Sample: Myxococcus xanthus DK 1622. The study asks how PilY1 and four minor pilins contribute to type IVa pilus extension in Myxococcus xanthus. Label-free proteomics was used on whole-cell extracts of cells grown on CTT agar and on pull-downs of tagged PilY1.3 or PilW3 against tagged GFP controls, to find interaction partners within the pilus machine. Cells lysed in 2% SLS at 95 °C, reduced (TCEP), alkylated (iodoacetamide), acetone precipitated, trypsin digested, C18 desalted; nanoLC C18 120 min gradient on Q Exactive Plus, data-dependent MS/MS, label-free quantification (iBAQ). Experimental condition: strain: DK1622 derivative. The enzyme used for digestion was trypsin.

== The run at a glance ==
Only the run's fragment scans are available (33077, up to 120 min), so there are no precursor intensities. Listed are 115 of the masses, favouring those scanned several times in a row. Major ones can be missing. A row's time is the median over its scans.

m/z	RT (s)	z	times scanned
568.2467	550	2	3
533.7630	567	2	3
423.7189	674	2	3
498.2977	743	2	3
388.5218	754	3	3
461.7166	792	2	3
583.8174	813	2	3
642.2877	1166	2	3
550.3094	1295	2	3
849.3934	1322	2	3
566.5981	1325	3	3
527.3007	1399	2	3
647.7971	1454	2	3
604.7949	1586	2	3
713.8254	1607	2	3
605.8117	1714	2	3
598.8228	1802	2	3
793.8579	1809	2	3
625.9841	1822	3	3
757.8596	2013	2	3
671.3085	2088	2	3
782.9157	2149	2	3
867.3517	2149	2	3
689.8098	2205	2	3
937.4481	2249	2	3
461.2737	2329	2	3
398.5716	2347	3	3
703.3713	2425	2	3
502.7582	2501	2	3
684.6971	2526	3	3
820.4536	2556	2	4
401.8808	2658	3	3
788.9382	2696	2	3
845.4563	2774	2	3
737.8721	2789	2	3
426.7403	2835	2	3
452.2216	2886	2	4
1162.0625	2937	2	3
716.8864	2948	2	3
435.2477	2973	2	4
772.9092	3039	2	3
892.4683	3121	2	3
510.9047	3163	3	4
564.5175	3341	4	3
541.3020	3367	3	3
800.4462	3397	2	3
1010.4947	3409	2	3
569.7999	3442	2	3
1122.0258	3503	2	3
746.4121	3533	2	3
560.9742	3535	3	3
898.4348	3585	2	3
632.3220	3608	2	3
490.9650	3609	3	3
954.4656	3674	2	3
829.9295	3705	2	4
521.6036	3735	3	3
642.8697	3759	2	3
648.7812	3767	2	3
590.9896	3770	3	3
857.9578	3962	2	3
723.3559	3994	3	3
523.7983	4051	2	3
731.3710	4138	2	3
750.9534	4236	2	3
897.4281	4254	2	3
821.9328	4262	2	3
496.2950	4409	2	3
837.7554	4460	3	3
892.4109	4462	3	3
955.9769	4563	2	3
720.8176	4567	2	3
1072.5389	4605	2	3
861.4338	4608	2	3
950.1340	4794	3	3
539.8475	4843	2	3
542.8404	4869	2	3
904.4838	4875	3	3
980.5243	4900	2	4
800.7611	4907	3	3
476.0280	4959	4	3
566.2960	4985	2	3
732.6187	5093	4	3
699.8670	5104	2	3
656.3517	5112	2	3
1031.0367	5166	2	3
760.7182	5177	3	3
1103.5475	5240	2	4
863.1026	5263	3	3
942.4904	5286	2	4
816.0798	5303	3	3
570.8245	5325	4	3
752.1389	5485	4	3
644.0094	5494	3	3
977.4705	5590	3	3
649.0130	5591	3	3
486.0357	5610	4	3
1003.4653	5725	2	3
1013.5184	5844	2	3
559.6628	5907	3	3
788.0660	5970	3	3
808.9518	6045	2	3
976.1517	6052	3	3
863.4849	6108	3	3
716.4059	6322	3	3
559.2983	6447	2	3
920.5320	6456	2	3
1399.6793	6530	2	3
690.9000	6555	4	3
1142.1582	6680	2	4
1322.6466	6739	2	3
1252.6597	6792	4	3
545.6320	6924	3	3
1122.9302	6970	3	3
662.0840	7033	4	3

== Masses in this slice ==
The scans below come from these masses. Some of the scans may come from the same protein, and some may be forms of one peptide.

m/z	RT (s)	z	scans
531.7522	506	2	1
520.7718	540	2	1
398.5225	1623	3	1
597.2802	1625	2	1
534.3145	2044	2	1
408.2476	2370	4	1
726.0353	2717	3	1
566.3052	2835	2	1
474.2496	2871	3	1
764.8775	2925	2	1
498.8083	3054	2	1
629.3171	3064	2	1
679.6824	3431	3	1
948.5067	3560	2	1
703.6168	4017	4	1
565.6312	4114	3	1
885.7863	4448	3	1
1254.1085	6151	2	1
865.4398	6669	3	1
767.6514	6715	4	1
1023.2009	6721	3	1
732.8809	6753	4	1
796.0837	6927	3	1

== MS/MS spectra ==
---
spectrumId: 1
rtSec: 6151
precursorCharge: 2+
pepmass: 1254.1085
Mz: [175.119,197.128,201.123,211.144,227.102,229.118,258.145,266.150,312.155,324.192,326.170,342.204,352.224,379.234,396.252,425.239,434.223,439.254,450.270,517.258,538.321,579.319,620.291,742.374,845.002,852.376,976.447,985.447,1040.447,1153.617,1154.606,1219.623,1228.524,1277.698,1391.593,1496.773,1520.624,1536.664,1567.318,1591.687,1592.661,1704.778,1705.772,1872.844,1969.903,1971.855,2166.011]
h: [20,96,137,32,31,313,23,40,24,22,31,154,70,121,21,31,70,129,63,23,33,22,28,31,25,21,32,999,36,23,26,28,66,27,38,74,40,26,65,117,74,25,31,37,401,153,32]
Possible peptides:
1) DLLPVPPAIAEYSTGMTMGESAEK [99%]
Protein: Fatty oxidation complex, beta subunit (MXAN_5372, Q1D1F1)
Peak assignments: {"434.22": "y4", "620.29": "y6", "852.38": "y8", "1040.45": "y10", "1228.52": "y12", "1391.59": "y13", "1520.62": "y14", "1591.69": "y15", "1704.78": "y16", "1872.84": "y18", "1969.90": "y19", "985.45": "y19^2", "2166.01": "y21", "229.12": "b2", "342.20": "b3", "439.25": "b4", "538.32": "b5", "258.15": "y2-H2O", "976.45": "y19-H2O^2", "324.19": "b3-H2O", "201.12": "a2", "197.13": "int(PV)", "211.14": "int(LP)", "266.15": "int(PPA)", "379.23": "int(PPAI)", "450.27": "int(PPAIA)", "579.32": "int(PPAIAE)", "1705.77": "y16 13C"}

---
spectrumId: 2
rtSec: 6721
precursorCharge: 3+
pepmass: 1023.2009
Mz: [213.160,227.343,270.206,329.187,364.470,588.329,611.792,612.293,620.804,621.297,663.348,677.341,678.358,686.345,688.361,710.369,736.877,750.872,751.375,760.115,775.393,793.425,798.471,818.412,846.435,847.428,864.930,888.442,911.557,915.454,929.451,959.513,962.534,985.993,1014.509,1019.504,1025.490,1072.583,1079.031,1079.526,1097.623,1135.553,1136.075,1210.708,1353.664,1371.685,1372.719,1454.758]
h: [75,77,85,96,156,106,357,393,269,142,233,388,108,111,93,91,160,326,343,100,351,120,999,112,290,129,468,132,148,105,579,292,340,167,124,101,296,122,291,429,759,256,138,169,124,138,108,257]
Possible peptides:
1) RPGVFEMAHGGTLFLDELGEIPIELQAK [90%]
Protein: Sigma-54 dependent DNA-binding reponse regulator Nla6 (nla6, Q1D552)
Peak assignments: {"588.33": "y5", "798.47": "y7", "911.56": "y8", "1097.62": "y10", "1210.71": "y11", "1454.76": "y13", "888.44": "b8", "1025.49": "b9", "620.80": "b12^2", "1353.66": "b13", "677.34": "b13^2", "750.87": "b14^2", "864.93": "b16^2", "929.45": "b17^2", "985.99": "b18^2", "1014.51": "b19^2", "1079.03": "b20^2", "1135.55": "b21^2", "329.19": "y3-NH3", "611.79": "b12-H2O^2", "612.29": "b12-NH3^2", "751.38": "b14^2 13C", "1079.53": "b20^2 13C"}

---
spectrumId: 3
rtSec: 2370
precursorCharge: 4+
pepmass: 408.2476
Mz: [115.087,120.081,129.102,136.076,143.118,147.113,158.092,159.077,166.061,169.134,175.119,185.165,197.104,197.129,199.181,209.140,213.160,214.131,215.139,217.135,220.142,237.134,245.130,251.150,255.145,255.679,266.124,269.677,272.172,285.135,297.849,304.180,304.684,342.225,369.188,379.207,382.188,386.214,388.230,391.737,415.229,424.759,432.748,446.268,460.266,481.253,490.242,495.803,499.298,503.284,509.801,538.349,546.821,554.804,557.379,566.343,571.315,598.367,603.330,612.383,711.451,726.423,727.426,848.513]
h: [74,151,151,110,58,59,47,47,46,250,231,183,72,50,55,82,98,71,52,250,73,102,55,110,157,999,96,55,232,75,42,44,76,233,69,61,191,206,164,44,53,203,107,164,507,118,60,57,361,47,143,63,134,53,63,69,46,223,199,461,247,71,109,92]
Possible peptides:
1) GRKPVPFHVLINPR [99%]
Protein: Peptide deformylase (def, Q1D6Y1)
Peak assignments: {"175.12": "y1", "272.17": "y2", "386.21": "y3", "499.30": "y4", "612.38": "y5", "711.45": "y6", "848.51": "y7", "424.76": "y7^2", "546.82": "y9^2", "214.13": "b2", "342.23": "b3", "220.14": "b4^2", "538.35": "b5", "269.68": "b5^2", "391.74": "b7^2", "460.27": "b8^2", "509.80": "b9^2", "566.34": "b10^2", "158.09": "y1-NH3", "255.15": "y2-NH3", "369.19": "y3-NH3", "197.10": "b2-NH3", "169.13": "int(PV-CO)", "185.17": "int(VL-CO)", "197.13": "int(PV)", "209.14": "int(HV-CO)", "213.16": "int(VL)", "217.14": "int(PF-CO)", "237.13": "int(HV)", "245.13": "int(PF)", "285.14": "int(FH)", "382.19": "int(PFH)", "481.25": "int(VPFH)", "120.08": "imm. F"}

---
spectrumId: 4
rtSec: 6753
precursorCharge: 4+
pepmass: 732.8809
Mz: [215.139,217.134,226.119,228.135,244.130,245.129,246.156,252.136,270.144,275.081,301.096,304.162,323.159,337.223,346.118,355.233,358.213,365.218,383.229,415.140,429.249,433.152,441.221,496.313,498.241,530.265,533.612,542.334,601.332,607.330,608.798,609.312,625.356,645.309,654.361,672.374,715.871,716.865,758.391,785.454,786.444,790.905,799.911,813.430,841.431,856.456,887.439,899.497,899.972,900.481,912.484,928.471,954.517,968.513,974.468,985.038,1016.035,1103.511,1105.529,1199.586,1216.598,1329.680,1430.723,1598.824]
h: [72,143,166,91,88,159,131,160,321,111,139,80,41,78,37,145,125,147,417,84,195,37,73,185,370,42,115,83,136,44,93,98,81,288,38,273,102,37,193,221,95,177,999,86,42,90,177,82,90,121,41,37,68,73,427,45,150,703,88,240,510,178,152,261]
Possible peptides:
1) DKPFIAINC[+57.0215]ASIPATLIESELFGHER [99%]
Protein: Sigma-54 dependent DNA-binding reponse regulator Nla6 (nla6, Q1D552)
Peak assignments: {"304.16": "y2", "441.22": "y3", "498.24": "y4", "645.31": "y5", "323.16": "y5^2", "758.39": "y6", "887.44": "y7", "974.47": "y8", "1103.51": "y9", "1216.60": "y10", "608.80": "y10^2", "1329.68": "y11", "1430.72": "y12", "715.87": "y12^2", "1598.82": "y14", "799.91": "y14^2", "533.61": "y14^3", "856.46": "y15^2", "899.97": "y16^2", "244.13": "b2", "601.33": "b5", "672.37": "b6", "785.45": "b7", "899.50": "b8", "530.27": "b9^2", "609.31": "b11^2", "790.91": "y14-H2O^2", "226.12": "b2-H2O", "654.36": "b6-H2O", "1199.59": "b11-H2O", "215.14": "int(TL)", "217.13": "int(PF-CO)", "228.14": "int(IN)", "245.13": "int(PF)", "252.14": "int(PAT-H2O)", "270.14": "int(PAT)", "275.08": "int(NC[+57.0215])", "346.12": "int(NC[+57.0215]A)", "358.21": "int(PFI)", "383.23": "int(IPAT)", "429.25": "int(PFIA)", "433.15": "int(NC[+57.0215]AS)", "496.31": "int(PATLI)", "542.33": "int(PFIAI)", "625.36": "int(PATLIE)", "900.48": "y16^2 13C"}

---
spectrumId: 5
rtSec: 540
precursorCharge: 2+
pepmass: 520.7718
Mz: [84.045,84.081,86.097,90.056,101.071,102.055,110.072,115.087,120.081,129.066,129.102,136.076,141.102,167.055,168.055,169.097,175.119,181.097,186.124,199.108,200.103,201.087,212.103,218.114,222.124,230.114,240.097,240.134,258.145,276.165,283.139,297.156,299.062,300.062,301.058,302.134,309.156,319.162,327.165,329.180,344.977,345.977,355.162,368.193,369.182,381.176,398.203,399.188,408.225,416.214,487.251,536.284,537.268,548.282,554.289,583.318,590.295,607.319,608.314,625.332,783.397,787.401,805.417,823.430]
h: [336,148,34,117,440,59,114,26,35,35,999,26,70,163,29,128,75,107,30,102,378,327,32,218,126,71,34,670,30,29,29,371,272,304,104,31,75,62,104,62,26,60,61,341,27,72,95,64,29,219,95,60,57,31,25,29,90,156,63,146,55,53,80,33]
Possible peptides:
1) EKPAQAPTQA [99%]
Protein: Lipoprotein signal peptidase (lspA, Q1DFD0)
Peak assignments: {"90.06": "y1", "218.11": "y2", "319.16": "y3", "416.21": "y4", "487.25": "y5", "783.40": "y8", "258.15": "b2", "554.29": "b5", "625.33": "b6", "823.43": "b8", "200.10": "y2-H2O", "201.09": "y2-NH3", "302.13": "y3-NH3", "398.20": "y4-H2O", "399.19": "y4-NH3", "240.13": "b2-H2O", "408.23": "b4-H2O", "536.28": "b5-H2O", "537.27": "b5-NH3", "607.32": "b6-H2O", "805.42": "b8-H2O", "102.06": "a1", "297.16": "int(PAQ)", "309.16": "int(PTQ-H2O)", "327.17": "int(PTQ)", "368.19": "int(PAQA)", "84.05": "imm. E-H2O", "84.08": "imm. K-NH3", "101.07": "imm. Q"}

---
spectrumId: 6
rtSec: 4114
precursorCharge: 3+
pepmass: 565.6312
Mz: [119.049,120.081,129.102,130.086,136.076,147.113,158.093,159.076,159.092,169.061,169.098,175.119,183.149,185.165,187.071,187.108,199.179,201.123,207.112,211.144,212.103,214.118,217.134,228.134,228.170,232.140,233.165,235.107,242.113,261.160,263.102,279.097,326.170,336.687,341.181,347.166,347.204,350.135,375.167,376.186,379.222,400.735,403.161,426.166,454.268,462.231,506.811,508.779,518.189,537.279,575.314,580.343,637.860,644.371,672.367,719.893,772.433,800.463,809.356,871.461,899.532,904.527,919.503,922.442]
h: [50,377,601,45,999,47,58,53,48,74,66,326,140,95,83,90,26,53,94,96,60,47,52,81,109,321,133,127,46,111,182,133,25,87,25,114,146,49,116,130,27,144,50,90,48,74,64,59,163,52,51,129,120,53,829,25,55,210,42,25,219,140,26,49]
Possible peptides:
1) EGAYDFIVKPLDTAR [99%]
Protein: Sigma-54 dependent DNA-binding reponse regulator Nla6 (nla6, Q1D552)
Peak assignments: {"175.12": "y1", "347.20": "y3", "462.23": "y4", "575.31": "y5", "672.37": "y6", "336.69": "y6^2", "800.46": "y7", "400.74": "y7^2", "899.53": "y8", "506.81": "y9^2", "580.34": "y10^2", "637.86": "y11^2", "187.07": "b2", "158.09": "y1-NH3", "169.06": "b2-H2O", "403.16": "b4-H2O", "518.19": "b5-H2O", "159.08": "a2", "183.15": "int(PL-CO)", "207.11": "int(AY-CO)", "211.14": "int(PL)", "228.17": "int(VK)", "233.17": "int(FI-CO)", "235.11": "int(AY)", "261.16": "int(FI)", "263.10": "int(DF)", "279.10": "int(YD)", "326.17": "int(PLD)", "350.14": "int(AYD)", "376.19": "int(DFI)", "426.17": "int(YDF)", "454.27": "int(KPLD)", "120.08": "imm. F", "136.08": "imm. Y"}

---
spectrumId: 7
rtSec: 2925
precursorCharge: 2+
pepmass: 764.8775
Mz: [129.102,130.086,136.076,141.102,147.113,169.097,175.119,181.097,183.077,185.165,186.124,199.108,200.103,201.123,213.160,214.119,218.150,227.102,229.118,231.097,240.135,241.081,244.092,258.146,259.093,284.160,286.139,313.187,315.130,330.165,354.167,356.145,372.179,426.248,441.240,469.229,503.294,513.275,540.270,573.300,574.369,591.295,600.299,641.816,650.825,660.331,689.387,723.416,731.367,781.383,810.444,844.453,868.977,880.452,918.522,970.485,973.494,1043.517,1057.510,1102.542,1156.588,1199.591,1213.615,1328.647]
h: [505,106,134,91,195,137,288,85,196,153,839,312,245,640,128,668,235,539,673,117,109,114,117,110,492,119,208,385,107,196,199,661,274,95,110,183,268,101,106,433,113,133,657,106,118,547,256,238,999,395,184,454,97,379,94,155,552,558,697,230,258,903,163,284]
Possible peptides:
1) DLTPEEIASPETAR [70%]
2) DLTPEELASPETAR [30%]
Protein: Peptide deformylase (def, Q1D6Y1)
Peak assignments for the leading candidate: {"175.12": "y1", "573.30": "y5", "660.33": "y6", "731.37": "y7", "844.45": "y8", "973.49": "y9", "1102.54": "y10", "1199.59": "y11", "600.30": "y11^2", "650.83": "y12^2", "229.12": "b2", "330.17": "b3", "591.30": "y11-H2O^2", "641.82": "y12-H2O^2", "201.12": "a2", "354.17": "int(EEI-H2O)", "356.15": "int(PEE)", "372.18": "int(EEI)", "469.23": "int(PEEI)", "540.27": "int(PEEIA)"}

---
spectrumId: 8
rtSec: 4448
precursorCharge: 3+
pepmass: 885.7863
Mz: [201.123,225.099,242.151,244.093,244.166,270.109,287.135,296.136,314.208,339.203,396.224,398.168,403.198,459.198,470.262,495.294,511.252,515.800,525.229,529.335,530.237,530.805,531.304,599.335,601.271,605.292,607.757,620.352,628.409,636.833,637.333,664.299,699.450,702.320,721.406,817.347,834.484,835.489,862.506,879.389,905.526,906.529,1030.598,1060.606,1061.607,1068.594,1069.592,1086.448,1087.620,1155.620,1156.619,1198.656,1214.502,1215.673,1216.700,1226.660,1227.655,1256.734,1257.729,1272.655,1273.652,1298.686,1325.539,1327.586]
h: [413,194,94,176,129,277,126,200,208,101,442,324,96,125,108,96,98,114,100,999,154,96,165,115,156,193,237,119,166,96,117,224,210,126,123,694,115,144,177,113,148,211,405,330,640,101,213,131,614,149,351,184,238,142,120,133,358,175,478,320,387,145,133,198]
Possible peptides:
1) SHAYAATDPGDQLLQGPAYAVPTALK [99%]
Protein: Fatty oxidation complex, beta subunit (MXAN_5372, Q1D1F1)
Peak assignments: {"529.34": "y5", "628.41": "y6", "862.51": "y8", "1030.60": "y10", "515.80": "y10^2", "1087.62": "y11", "1215.67": "y12", "225.10": "b2", "296.14": "b3", "459.20": "b4", "530.24": "b5", "601.27": "b6", "702.32": "b7", "817.35": "b8", "1086.45": "b11", "1214.50": "b12", "607.76": "b12^2", "1327.59": "b13", "664.30": "b13^2", "314.21": "y3-NH3", "1069.59": "y11-H2O", "1198.66": "y12-NH3", "599.34": "y12-H2O^2", "242.15": "int(QL)", "244.09": "int(DQ)", "270.11": "int(DPG)", "396.22": "int(LQGP)", "398.17": "int(PGDQ)", "403.20": "int(PAYA)", "470.26": "int(DQLL)", "511.25": "int(PGDQL)"}
Probably mixed in: EVDQAASYALTGAVFAR (2+), giving y6 620.35, y8 834.48, y9 905.53, y11 1155.62, y12 1226.66

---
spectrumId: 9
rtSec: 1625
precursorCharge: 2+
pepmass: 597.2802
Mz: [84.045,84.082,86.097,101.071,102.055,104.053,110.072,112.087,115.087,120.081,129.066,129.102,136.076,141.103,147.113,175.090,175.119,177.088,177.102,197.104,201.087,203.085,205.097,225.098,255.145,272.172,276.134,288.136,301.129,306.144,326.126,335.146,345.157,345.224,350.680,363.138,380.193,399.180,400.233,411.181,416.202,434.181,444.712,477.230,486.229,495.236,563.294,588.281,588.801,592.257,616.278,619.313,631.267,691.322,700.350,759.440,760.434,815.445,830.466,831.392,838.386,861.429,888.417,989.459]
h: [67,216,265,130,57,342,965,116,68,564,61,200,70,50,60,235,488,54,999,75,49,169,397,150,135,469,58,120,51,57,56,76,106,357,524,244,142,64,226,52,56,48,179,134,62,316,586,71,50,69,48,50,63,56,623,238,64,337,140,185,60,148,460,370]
Possible peptides:
1) GFTGMHYQPR [99%]
Protein: Lipoprotein signal peptidase (lspA, Q1DFD0)
Peak assignments: {"175.12": "y1", "272.17": "y2", "400.23": "y3", "563.29": "y4", "700.35": "y5", "350.68": "y5^2", "831.39": "y6", "416.20": "y6^2", "888.42": "y7", "444.71": "y7^2", "989.46": "y8", "495.24": "y8^2", "205.10": "b2", "306.14": "b3", "631.27": "b6", "255.15": "y2-NH3", "486.23": "y8-H2O^2", "288.14": "b3-H2O", "345.16": "b4-H2O", "177.10": "a2", "588.28": "parent-H2O^2", "301.13": "int(HY)", "326.13": "int(GMH)", "84.05": "imm. Q-NH3", "101.07": "imm. Q", "104.05": "imm. M", "110.07": "imm. H", "112.09": "imm. R-NH3", "120.08": "imm. F", "136.08": "imm. Y"}

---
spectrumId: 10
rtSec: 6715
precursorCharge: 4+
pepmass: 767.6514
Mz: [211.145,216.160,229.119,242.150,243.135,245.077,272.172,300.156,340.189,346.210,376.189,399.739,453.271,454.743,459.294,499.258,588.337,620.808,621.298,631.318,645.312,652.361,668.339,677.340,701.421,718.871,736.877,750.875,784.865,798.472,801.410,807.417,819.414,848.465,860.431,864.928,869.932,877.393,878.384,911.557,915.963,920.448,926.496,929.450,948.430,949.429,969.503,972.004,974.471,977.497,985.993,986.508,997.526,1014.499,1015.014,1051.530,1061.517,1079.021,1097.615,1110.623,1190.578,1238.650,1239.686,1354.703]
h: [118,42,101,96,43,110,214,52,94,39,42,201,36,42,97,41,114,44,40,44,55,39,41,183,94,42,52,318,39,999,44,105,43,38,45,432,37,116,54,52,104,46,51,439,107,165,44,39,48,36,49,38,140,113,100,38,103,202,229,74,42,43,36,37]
Same neutral mass as scan 2, at another charge and at about the same time. Recurring here: that scan's b17^2, b18^2, b19^2, b20^2, y5, y7, y8 and y10.
Possible peptides:
1) RPGVFEMAHGGTLFLDELGEIPIELQAK [98%]
Protein: Sigma-54 dependent DNA-binding reponse regulator Nla6 (nla6, Q1D552)
Peak assignments: {"346.21": "y3", "459.29": "y4", "588.34": "y5", "701.42": "y6", "798.47": "y7", "399.74": "y7^2", "911.56": "y8", "1097.62": "y10", "620.81": "b12^2", "677.34": "b13^2", "750.88": "b14^2", "807.42": "b15^2", "864.93": "b16^2", "929.45": "b17^2", "985.99": "b18^2", "1014.50": "b19^2", "1079.02": "b20^2", "920.45": "b17-H2O^2", "211.15": "int(IP)", "229.12": "int(LD)", "242.15": "int(LQ)", "243.14": "int(EL)", "245.08": "int(DE)", "300.16": "int(ELG)", "340.19": "int(EIP)", "376.19": "int(VFE)", "453.27": "int(EIPI)"}

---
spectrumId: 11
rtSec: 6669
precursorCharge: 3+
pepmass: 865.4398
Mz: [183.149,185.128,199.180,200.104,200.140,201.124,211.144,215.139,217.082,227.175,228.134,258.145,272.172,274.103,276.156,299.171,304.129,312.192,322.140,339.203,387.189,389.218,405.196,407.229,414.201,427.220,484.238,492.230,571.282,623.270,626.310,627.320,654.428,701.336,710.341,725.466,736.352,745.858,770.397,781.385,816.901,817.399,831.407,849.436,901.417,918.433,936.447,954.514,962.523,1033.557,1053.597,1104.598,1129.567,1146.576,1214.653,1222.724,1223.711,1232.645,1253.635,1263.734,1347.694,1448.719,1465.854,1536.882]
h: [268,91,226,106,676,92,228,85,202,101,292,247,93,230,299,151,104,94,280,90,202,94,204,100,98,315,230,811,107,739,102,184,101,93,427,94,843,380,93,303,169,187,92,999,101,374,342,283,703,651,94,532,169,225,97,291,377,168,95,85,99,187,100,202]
Possible peptides:
1) YGTITAGNASPLTDGAAALLLMSEEK [99%]
Protein: Fatty oxidation complex, beta subunit (MXAN_5372, Q1D1F1)
Peak assignments: {"276.16": "y2", "405.20": "y3", "492.23": "y4", "623.27": "y5", "736.35": "y6", "849.44": "y7", "962.52": "y8", "1033.56": "y9", "1104.60": "y10", "1232.65": "y12", "1347.69": "y13", "1448.72": "y14", "322.14": "b3", "936.45": "b10", "1146.58": "b12", "258.15": "y2-H2O", "387.19": "y3-H2O", "1214.65": "y12-H2O", "304.13": "b3-H2O", "831.41": "b9-H2O", "918.43": "b10-H2O", "183.15": "int(PL-CO)", "185.13": "int(AL)", "199.18": "int(LL-CO)", "200.10": "int(GAA)", "211.14": "int(PL)", "215.14": "int(TI)", "217.08": "int(TD)", "227.18": "int(LL)", "274.10": "int(TDG)", "312.19": "int(PLT)", "427.22": "int(PLTD)", "484.24": "int(PLTDG)"}

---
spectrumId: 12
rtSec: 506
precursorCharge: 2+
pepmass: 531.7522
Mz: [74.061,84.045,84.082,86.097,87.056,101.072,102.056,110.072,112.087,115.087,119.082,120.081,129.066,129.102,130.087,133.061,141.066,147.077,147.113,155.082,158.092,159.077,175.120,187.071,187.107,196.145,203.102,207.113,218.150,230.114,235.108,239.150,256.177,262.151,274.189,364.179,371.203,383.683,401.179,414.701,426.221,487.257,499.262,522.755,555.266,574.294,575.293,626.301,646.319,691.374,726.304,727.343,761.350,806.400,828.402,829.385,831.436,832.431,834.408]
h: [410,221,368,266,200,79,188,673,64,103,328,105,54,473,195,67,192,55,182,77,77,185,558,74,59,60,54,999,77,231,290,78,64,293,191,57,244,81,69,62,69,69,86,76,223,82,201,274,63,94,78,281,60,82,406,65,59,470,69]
Possible peptides:
1) SFTTAENHR [99%]
Protein: Peptide deformylase (def, Q1D6Y1)
Peak assignments: {"175.12": "y1", "426.22": "y3", "555.27": "y4", "626.30": "y5", "727.34": "y6", "364.18": "y6^2", "828.40": "y7", "414.70": "y7^2", "235.11": "b2", "158.09": "y1-NH3", "207.11": "a2", "74.06": "imm. T", "84.05": "imm. E-H2O", "87.06": "imm. N", "102.06": "imm. E", "110.07": "imm. H", "112.09": "imm. R-NH3", "120.08": "imm. F"}

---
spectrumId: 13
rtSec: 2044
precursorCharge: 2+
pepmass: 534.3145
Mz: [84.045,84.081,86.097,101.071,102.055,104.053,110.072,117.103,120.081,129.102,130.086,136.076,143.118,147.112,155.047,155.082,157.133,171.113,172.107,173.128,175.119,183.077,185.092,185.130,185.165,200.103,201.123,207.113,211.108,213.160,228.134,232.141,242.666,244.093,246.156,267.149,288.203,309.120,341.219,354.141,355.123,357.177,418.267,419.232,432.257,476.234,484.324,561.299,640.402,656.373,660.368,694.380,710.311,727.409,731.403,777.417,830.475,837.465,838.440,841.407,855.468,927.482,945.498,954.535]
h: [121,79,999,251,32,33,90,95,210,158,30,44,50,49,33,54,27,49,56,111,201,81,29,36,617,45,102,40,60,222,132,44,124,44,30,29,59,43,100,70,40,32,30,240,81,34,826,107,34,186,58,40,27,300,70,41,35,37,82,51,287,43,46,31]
Possible peptides:
1) IVQAGDPVLR [99%]
Protein: Peptide deformylase (def, Q1D6Y1)
Peak assignments: {"175.12": "y1", "288.20": "y2", "484.32": "y4", "656.37": "y6", "727.41": "y7", "855.47": "y8", "954.54": "y9", "213.16": "b2", "341.22": "b3", "837.47": "y8-H2O", "838.44": "y8-NH3", "419.23": "y8-H2O^2", "185.17": "a2", "172.11": "int(QA-CO)", "200.10": "int(QA)", "228.13": "int(VQ)", "244.09": "int(AGD)", "84.05": "imm. Q-NH3", "86.10": "imm. L/I", "101.07": "imm. Q"}

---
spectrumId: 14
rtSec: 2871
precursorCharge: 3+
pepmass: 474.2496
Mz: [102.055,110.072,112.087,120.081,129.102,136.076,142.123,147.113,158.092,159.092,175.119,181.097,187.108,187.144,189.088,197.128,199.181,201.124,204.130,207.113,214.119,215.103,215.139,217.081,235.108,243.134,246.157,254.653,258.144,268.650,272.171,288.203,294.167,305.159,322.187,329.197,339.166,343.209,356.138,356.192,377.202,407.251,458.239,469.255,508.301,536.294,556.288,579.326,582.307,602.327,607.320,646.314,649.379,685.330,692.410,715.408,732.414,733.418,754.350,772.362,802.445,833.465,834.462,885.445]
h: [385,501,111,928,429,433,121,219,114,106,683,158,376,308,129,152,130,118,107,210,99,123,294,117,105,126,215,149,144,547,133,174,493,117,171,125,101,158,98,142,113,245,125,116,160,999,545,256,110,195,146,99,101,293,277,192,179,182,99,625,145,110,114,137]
Possible peptides:
1) RHIEISESFFR [99%]
Protein: Lipoprotein signal peptidase (lspA, Q1DFD0)
Peak assignments: {"175.12": "y1", "322.19": "y2", "469.26": "y3", "556.29": "y4", "685.33": "y5", "772.36": "y6", "885.45": "y7", "294.17": "b2", "407.25": "b3", "204.13": "b3^2", "536.29": "b4", "268.65": "b4^2", "649.38": "b5", "158.09": "y1-NH3", "305.16": "y2-NH3", "754.35": "y6-H2O", "508.30": "a4", "189.09": "int(SE-CO)", "201.12": "int(IS)", "207.11": "int(SF-CO)", "215.14": "int(IE-CO)", "217.08": "int(SE)", "235.11": "int(SF)", "243.13": "int(IE)", "102.06": "imm. E", "110.07": "imm. H", "112.09": "imm. R-NH3", "120.08": "imm. F"}

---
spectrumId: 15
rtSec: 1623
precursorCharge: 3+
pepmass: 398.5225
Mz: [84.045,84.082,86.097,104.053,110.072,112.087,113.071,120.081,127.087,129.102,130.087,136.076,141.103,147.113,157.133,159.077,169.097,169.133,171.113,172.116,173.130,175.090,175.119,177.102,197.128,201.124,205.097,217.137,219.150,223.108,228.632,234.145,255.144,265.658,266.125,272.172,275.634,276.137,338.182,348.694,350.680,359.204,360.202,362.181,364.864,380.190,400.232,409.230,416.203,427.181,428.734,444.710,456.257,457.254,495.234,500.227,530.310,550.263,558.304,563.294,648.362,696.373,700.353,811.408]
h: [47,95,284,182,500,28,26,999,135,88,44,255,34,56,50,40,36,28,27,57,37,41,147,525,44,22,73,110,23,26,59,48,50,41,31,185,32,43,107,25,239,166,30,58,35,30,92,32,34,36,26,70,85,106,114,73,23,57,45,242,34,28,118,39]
The same neutral mass as scan 9, in a different charge state and at about the same time. Shared peaks include that scan's y2, y3, y4, y5, y5^2, y6^2, y7^2 and y8^2.
Possible peptides:
1) GFTGMHYQPR [99%]
Protein: Lipoprotein signal peptidase (lspA, Q1DFD0)
Peak assignments: {"175.12": "y1", "272.17": "y2", "400.23": "y3", "563.29": "y4", "700.35": "y5", "350.68": "y5^2", "416.20": "y6^2", "444.71": "y7^2", "495.23": "y8^2", "205.10": "b2", "255.14": "y2-NH3", "177.10": "a2", "159.08": "int(TG)", "84.05": "imm. Q-NH3", "104.05": "imm. M", "110.07": "imm. H", "112.09": "imm. R-NH3", "120.08": "imm. F", "136.08": "imm. Y"}

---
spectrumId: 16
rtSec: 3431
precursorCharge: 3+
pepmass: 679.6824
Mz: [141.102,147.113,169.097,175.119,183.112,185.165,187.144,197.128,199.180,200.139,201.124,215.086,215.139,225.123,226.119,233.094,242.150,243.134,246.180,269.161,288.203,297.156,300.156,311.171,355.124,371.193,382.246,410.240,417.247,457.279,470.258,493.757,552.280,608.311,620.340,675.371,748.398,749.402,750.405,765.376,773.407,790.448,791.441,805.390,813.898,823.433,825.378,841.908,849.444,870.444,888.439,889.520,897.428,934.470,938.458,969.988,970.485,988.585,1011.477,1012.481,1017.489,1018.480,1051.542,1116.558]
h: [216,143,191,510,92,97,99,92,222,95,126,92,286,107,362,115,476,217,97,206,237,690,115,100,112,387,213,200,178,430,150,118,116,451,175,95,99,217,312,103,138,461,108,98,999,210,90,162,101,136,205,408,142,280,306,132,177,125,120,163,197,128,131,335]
Possible peptides:
1) ILQHELDHLDGTLYVDR [95%]
Protein: Peptide deformylase (def, Q1D6Y1)
Peak assignments: {"175.12": "y1", "552.28": "y4", "823.43": "y7", "938.46": "y8", "1051.54": "y9", "841.91": "y14^2", "311.17": "b5^2", "849.44": "b7", "493.76": "b8^2", "748.40": "y6-H2O", "897.43": "y15-NH3^2", "199.18": "a2"}
Probably mixed in: IEQVVGLYPNVK (2+), giving y1 147.11, b2 243.13, y2 246.18, b3 371.19, y4 457.28, b4 470.26, y5 620.34, y7 790.45, y8 889.52, y9 988.59

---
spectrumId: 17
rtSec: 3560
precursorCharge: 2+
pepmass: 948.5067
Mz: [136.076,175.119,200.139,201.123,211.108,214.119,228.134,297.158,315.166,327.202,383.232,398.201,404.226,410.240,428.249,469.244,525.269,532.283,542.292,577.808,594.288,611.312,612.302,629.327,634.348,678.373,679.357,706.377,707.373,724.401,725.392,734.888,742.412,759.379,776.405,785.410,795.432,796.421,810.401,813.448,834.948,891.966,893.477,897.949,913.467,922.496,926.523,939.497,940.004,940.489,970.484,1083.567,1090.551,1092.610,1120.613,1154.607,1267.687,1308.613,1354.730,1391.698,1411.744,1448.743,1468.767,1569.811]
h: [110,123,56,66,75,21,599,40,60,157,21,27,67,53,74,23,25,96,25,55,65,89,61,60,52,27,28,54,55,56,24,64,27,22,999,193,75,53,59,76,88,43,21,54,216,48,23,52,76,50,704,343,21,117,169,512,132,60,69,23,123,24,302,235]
Possible peptides:
1) LNVTGGSIAIGHPFGATGAR [99%]
Protein: Fatty oxidation complex, beta subunit (MXAN_5372, Q1D1F1)
Peak assignments: {"175.12": "y1", "404.23": "y4", "532.28": "y6", "679.36": "y7", "776.41": "y8", "913.47": "y9", "970.48": "y10", "1083.57": "y11", "1154.61": "y12", "577.81": "y12^2", "1267.69": "y13", "634.35": "y13^2", "1354.73": "y14", "1411.74": "y15", "706.38": "y15^2", "1468.77": "y16", "734.89": "y16^2", "1569.81": "y17", "785.41": "y17^2", "834.95": "y18^2", "891.97": "y19^2", "228.13": "b2", "327.20": "b3", "428.25": "b4", "542.29": "b6", "629.33": "b7", "742.41": "b8", "813.45": "b9", "926.52": "b10", "1120.61": "b12", "759.38": "y8-NH3", "211.11": "b2-NH3", "410.24": "b4-H2O", "525.27": "b6-NH3", "611.31": "b7-H2O", "612.30": "b7-NH3", "724.40": "b8-H2O", "795.43": "b9-H2O", "796.42": "b9-NH3", "200.14": "a2", "1092.61": "a12", "939.50": "parent-H2O^2", "940.00": "parent-NH3^2", "201.12": "int(VT)", "214.12": "int(NV)", "297.16": "int(NVT-H2O)", "315.17": "int(NVT)"}

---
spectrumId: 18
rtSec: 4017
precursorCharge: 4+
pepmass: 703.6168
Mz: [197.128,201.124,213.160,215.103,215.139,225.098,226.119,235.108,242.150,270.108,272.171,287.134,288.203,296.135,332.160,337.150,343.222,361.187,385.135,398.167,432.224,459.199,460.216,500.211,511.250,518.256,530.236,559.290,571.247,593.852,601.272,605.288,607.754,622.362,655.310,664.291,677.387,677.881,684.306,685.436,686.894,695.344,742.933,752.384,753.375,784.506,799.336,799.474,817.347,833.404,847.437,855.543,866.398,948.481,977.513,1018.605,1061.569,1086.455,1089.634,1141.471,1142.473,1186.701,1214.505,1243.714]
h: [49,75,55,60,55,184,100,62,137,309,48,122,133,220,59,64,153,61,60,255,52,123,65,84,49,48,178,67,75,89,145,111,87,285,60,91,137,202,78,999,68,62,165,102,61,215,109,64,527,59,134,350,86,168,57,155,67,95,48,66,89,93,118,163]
Compared with scan 8, this peptide measures about 156.10 Da heavier. Shared peaks include scan 8's b3, b4, b5, b6, b8, b11, b12 and b12^2. Shifted by that mass, divided by the ion's charge: that scan's y5 to 685.44 (y6 here), y6 to 784.51 (y7 here), y8 to 1018.61 (y9 here), y10 to 1186.70 (y11 here), y10^2 to 593.85 (y11^2 here).
Possible peptides:
1) SHAYAATDPGDQLLQGPAYAVPTALKR [99%]
Protein: Fatty oxidation complex, beta subunit (MXAN_5372, Q1D1F1)
Peak assignments: {"685.44": "y6", "343.22": "y6^2", "784.51": "y7", "855.54": "y8", "1018.61": "y9", "1089.63": "y10", "1186.70": "y11", "593.85": "y11^2", "1243.71": "y12", "622.36": "y12^2", "742.93": "y14^2", "799.47": "y15^2", "225.10": "b2", "296.14": "b3", "459.20": "b4", "530.24": "b5", "601.27": "b6", "817.35": "b8", "1086.46": "b11", "1214.51": "b12", "607.75": "b12^2", "677.39": "y13-H2O^2", "677.88": "y13-NH3^2", "684.31": "b7-H2O", "799.34": "b8-H2O", "197.13": "int(VP)", "226.12": "int(GPA)", "235.11": "int(AY)", "242.15": "int(QL)", "270.11": "int(DPG)", "332.16": "int(PAY)", "385.14": "int(DPGD)", "398.17": "int(PGDQ)", "511.25": "int(PGDQL)"}

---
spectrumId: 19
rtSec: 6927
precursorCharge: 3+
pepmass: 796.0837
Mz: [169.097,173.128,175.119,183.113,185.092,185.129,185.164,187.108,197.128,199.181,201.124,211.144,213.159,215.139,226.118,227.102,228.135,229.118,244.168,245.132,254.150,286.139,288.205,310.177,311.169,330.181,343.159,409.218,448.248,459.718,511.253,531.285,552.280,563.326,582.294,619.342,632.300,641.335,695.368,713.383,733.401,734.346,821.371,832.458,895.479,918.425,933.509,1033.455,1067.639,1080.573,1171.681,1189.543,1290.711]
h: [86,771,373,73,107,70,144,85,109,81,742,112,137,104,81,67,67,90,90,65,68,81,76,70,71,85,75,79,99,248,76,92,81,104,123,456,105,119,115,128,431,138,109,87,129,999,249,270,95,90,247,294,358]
Possible peptides:
1) LSFTAEYHFPLFTVNPLSFR [90%]
Protein: Outer membrane protein, OMP85 family (MXAN_2323, Q1D9Y0)
Peak assignments: {"175.12": "y1", "409.22": "y3", "619.34": "y5", "310.18": "y5^2", "733.40": "y6", "832.46": "y7", "933.51": "y8", "1080.57": "y9", "1290.71": "y11", "201.12": "b2", "183.11": "b2-H2O", "330.18": "b3-H2O", "173.13": "a2", "311.17": "int(VNP)"}
Probably mixed in: TVADAAALLSVLAGVDPSDGATGASR (3+), giving b8 713.38, y9 821.37, y10 918.43, y11 1033.46, y13 1189.54

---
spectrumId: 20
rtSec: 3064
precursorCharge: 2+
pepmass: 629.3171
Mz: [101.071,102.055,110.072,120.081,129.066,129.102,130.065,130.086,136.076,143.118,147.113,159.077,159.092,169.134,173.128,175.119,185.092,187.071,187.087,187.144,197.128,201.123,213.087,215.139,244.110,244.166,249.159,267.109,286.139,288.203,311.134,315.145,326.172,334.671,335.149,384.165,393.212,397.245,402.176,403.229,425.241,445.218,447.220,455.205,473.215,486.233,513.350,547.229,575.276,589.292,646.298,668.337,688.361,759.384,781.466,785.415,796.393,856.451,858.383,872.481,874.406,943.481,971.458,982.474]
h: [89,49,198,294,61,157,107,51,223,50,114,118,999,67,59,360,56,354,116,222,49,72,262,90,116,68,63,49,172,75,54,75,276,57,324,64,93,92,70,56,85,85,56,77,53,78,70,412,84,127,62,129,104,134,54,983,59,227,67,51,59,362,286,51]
Possible peptides:
1) AGWSAPVGEIDR [99%]
Protein: Fatty oxidation complex, beta subunit (MXAN_5372, Q1D1F1)
Peak assignments: {"175.12": "y1", "403.23": "y3", "589.29": "y5", "688.36": "y6", "785.42": "y7", "393.21": "y7^2", "856.45": "y8", "943.48": "y9", "129.07": "b2", "315.15": "b3", "402.18": "b4", "473.22": "b5", "384.17": "b4-H2O", "455.21": "b5-H2O", "101.07": "a2", "445.22": "a5", "286.14": "int(VGE)", "102.06": "imm. E", "159.09": "imm. W"}

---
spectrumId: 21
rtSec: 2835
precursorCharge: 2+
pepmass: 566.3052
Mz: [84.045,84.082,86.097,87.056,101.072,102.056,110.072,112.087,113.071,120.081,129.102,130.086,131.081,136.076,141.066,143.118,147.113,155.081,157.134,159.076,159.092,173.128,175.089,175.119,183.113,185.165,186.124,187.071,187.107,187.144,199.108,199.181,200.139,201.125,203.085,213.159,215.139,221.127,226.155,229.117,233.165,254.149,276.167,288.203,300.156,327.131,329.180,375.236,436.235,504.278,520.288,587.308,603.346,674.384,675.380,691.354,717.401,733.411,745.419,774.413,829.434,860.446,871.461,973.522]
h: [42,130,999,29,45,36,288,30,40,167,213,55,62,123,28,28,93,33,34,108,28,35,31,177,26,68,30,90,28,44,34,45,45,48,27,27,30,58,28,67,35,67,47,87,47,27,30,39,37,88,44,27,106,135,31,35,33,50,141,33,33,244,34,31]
Possible peptides:
1) GTIDAAVESIR [99%]
Protein: Sigma-54 dependent DNA-binding reponse regulator Nla6 (nla6, Q1D552)
Peak assignments: {"175.12": "y1", "288.20": "y2", "375.24": "y3", "504.28": "y4", "603.35": "y5", "674.38": "y6", "745.42": "y7", "860.45": "y8", "159.08": "b2", "329.18": "y6-NH3^2", "141.07": "b2-H2O", "254.15": "b3-H2O", "131.08": "a2", "173.13": "int(SI-CO)", "183.11": "int(SI-H2O)", "187.07": "int(DA)", "187.14": "int(TI-CO)", "201.13": "int(SI)", "215.14": "int(TI)", "229.12": "int(ID)", "300.16": "int(IDA)", "84.05": "imm. E-H2O", "86.10": "imm. L/I", "102.06": "imm. E", "112.09": "imm. R-NH3"}

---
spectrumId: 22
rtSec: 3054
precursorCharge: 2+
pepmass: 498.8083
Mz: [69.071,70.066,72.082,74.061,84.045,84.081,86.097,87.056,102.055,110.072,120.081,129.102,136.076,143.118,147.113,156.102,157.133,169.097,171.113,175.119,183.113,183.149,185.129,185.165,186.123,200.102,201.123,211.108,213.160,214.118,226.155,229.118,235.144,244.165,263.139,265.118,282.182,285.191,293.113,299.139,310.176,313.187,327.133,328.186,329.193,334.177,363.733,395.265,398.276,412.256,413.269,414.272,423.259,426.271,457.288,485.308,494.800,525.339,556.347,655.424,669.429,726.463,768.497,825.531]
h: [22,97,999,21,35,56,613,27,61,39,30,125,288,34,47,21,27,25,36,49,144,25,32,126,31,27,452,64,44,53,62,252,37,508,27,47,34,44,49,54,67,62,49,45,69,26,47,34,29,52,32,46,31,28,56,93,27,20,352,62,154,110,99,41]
Possible peptides:
1) EVVIAAGLPK [99%]
Protein: Fatty oxidation complex, beta subunit (MXAN_5372, Q1D1F1)
Peak assignments: {"147.11": "y1", "244.17": "y2", "414.27": "y4", "485.31": "y5", "556.35": "y6", "669.43": "y7", "768.50": "y8", "229.12": "b2", "328.19": "b3", "129.10": "y1-H2O", "226.16": "y2-H2O", "211.11": "b2-H2O", "310.18": "b3-H2O", "423.26": "b4-H2O", "102.06": "a1", "201.12": "a2", "143.12": "int(GL-CO)", "157.13": "int(IA-CO)", "171.11": "int(GL)", "185.13": "int(IA)", "185.17": "int(VI-CO)", "200.10": "int(AAG)", "213.16": "int(VI)", "313.19": "int(IAAG)", "70.07": "imm. P", "72.08": "imm. V", "84.05": "imm. E-H2O", "84.08": "imm. K-NH3", "86.10": "imm. L/I"}
Probably mixed in: GGVEYYVAVVKPGR (3+), giving y1 175.12, b3 214.12, y3 329.19, y4 457.29, y6 655.42, y7 726.46, y8 825.53

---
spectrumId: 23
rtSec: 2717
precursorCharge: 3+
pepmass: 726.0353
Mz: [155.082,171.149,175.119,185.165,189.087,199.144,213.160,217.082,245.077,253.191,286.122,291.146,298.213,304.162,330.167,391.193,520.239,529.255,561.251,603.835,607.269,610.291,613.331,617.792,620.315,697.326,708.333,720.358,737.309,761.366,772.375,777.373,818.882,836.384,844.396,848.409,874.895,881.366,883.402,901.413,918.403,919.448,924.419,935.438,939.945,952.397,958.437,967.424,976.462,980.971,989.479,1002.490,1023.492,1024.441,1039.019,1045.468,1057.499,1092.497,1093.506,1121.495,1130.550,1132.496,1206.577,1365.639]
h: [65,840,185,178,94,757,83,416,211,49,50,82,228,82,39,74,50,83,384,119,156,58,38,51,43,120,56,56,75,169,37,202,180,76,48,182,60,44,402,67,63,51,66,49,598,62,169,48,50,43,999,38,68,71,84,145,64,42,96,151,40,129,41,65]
Possible peptides:
1) VVVIEDRPEYQAGLSESER [99%]
Protein: Peptide deformylase (def, Q1D6Y1)
Peak assignments: {"175.12": "y1", "304.16": "y2", "391.19": "y3", "520.24": "y4", "607.27": "y5", "720.36": "y6", "777.37": "y7", "848.41": "y8", "976.46": "y9", "1365.64": "y12", "761.37": "y13^2", "818.88": "y14^2", "883.40": "y15^2", "939.95": "y16^2", "989.48": "y17^2", "1039.02": "y18^2", "199.14": "b2", "298.21": "b3", "874.90": "y15-NH3^2", "980.97": "y17-NH3^2", "171.15": "a2", "185.17": "int(VI-CO)", "213.16": "int(VI)", "245.08": "int(ED)"}
Probably mixed in: SELPGMVEDAM[+15.9949]AGK (2+), giving b2 217.08, b3 330.17, y7 737.31, y8 836.38, y9 967.42, y10 1024.44, y11 1121.50

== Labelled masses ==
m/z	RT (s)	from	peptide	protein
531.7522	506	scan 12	SFTTAENHR	def
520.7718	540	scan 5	EKPAQAPTQA	lspA
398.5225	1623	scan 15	GFTGMHYQPR	lspA
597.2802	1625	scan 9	GFTGMHYQPR	lspA
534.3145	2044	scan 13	IVQAGDPVLR	def
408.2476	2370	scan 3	GRKPVPFHVLINPR	def
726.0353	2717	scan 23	VVVIEDRPEYQAGLSESER	def
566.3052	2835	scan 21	GTIDAAVESIR	nla6
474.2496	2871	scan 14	RHIEISESFFR	lspA
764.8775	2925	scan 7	DLTPEEIASPETAR (I or L uncertain)	def
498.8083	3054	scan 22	EVVIAAGLPK	Fatty oxidation complex, beta subunit (Q1D1F1)
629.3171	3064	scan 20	AGWSAPVGEIDR	Fatty oxidation complex, beta subunit (Q1D1F1)
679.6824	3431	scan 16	ILQHELDHLDGTLYVDR	def
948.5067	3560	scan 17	LNVTGGSIAIGHPFGATGAR	Fatty oxidation complex, beta subunit (Q1D1F1)
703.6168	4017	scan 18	SHAYAATDPGDQLLQGPAYAVPTALKR	Fatty oxidation complex, beta subunit (Q1D1F1)
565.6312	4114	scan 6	EGAYDFIVKPLDTAR	nla6
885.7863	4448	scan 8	SHAYAATDPGDQLLQGPAYAVPTALK	Fatty oxidation complex, beta subunit (Q1D1F1)
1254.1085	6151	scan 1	DLLPVPPAIAEYSTGMTMGESAEK	Fatty oxidation complex, beta subunit (Q1D1F1)
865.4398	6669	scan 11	YGTITAGNASPLTDGAAALLLMSEEK	Fatty oxidation complex, beta subunit (Q1D1F1)
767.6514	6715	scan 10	RPGVFEMAHGGTLFLDELGEIPIELQAK	nla6
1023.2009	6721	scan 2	RPGVFEMAHGGTLFLDELGEIPIELQAK	nla6
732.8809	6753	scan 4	DKPFIAINC[+57.0215]ASIPATLIESELFGHER	nla6
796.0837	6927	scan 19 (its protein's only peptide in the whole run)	LSFTAEYHFPLFTVNPLSFR	Outer membrane protein, OMP85 family (Q1D9Y0) (rests on one peptide)

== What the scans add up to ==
- Scans 1, 8, 11, 17, 18, 20 and 22: 7 peptides of Fatty oxidation complex, beta subunit (MXAN_5372, Q1D1F1). These scans cover residues 76-85, 164-187, 262-287, 301-327, 364-375 and 378-397 of its 433 residues.
- Scans 2, 4, 6, 10 and 21: 4 peptides of Sigma-54 dependent DNA-binding reponse regulator Nla6 (nla6, Q1D552). These scans cover residues 85-110, 192-217 and 227-254 of its 484 residues.
- Scans 3, 7, 12, 13, 16 and 23: 6 peptides of Peptide deformylase (def, Q1D6Y1). These scans cover residues 5-14, 19-32, 60-78, 82-95, 149-165 and 170-178 of its 201 residues.
- Scans 5, 9, 14 and 15: 3 peptides of Lipoprotein signal peptidase (lspA, Q1DFD0). These scans cover residues 55-75 and 193-202 of its 202 residues.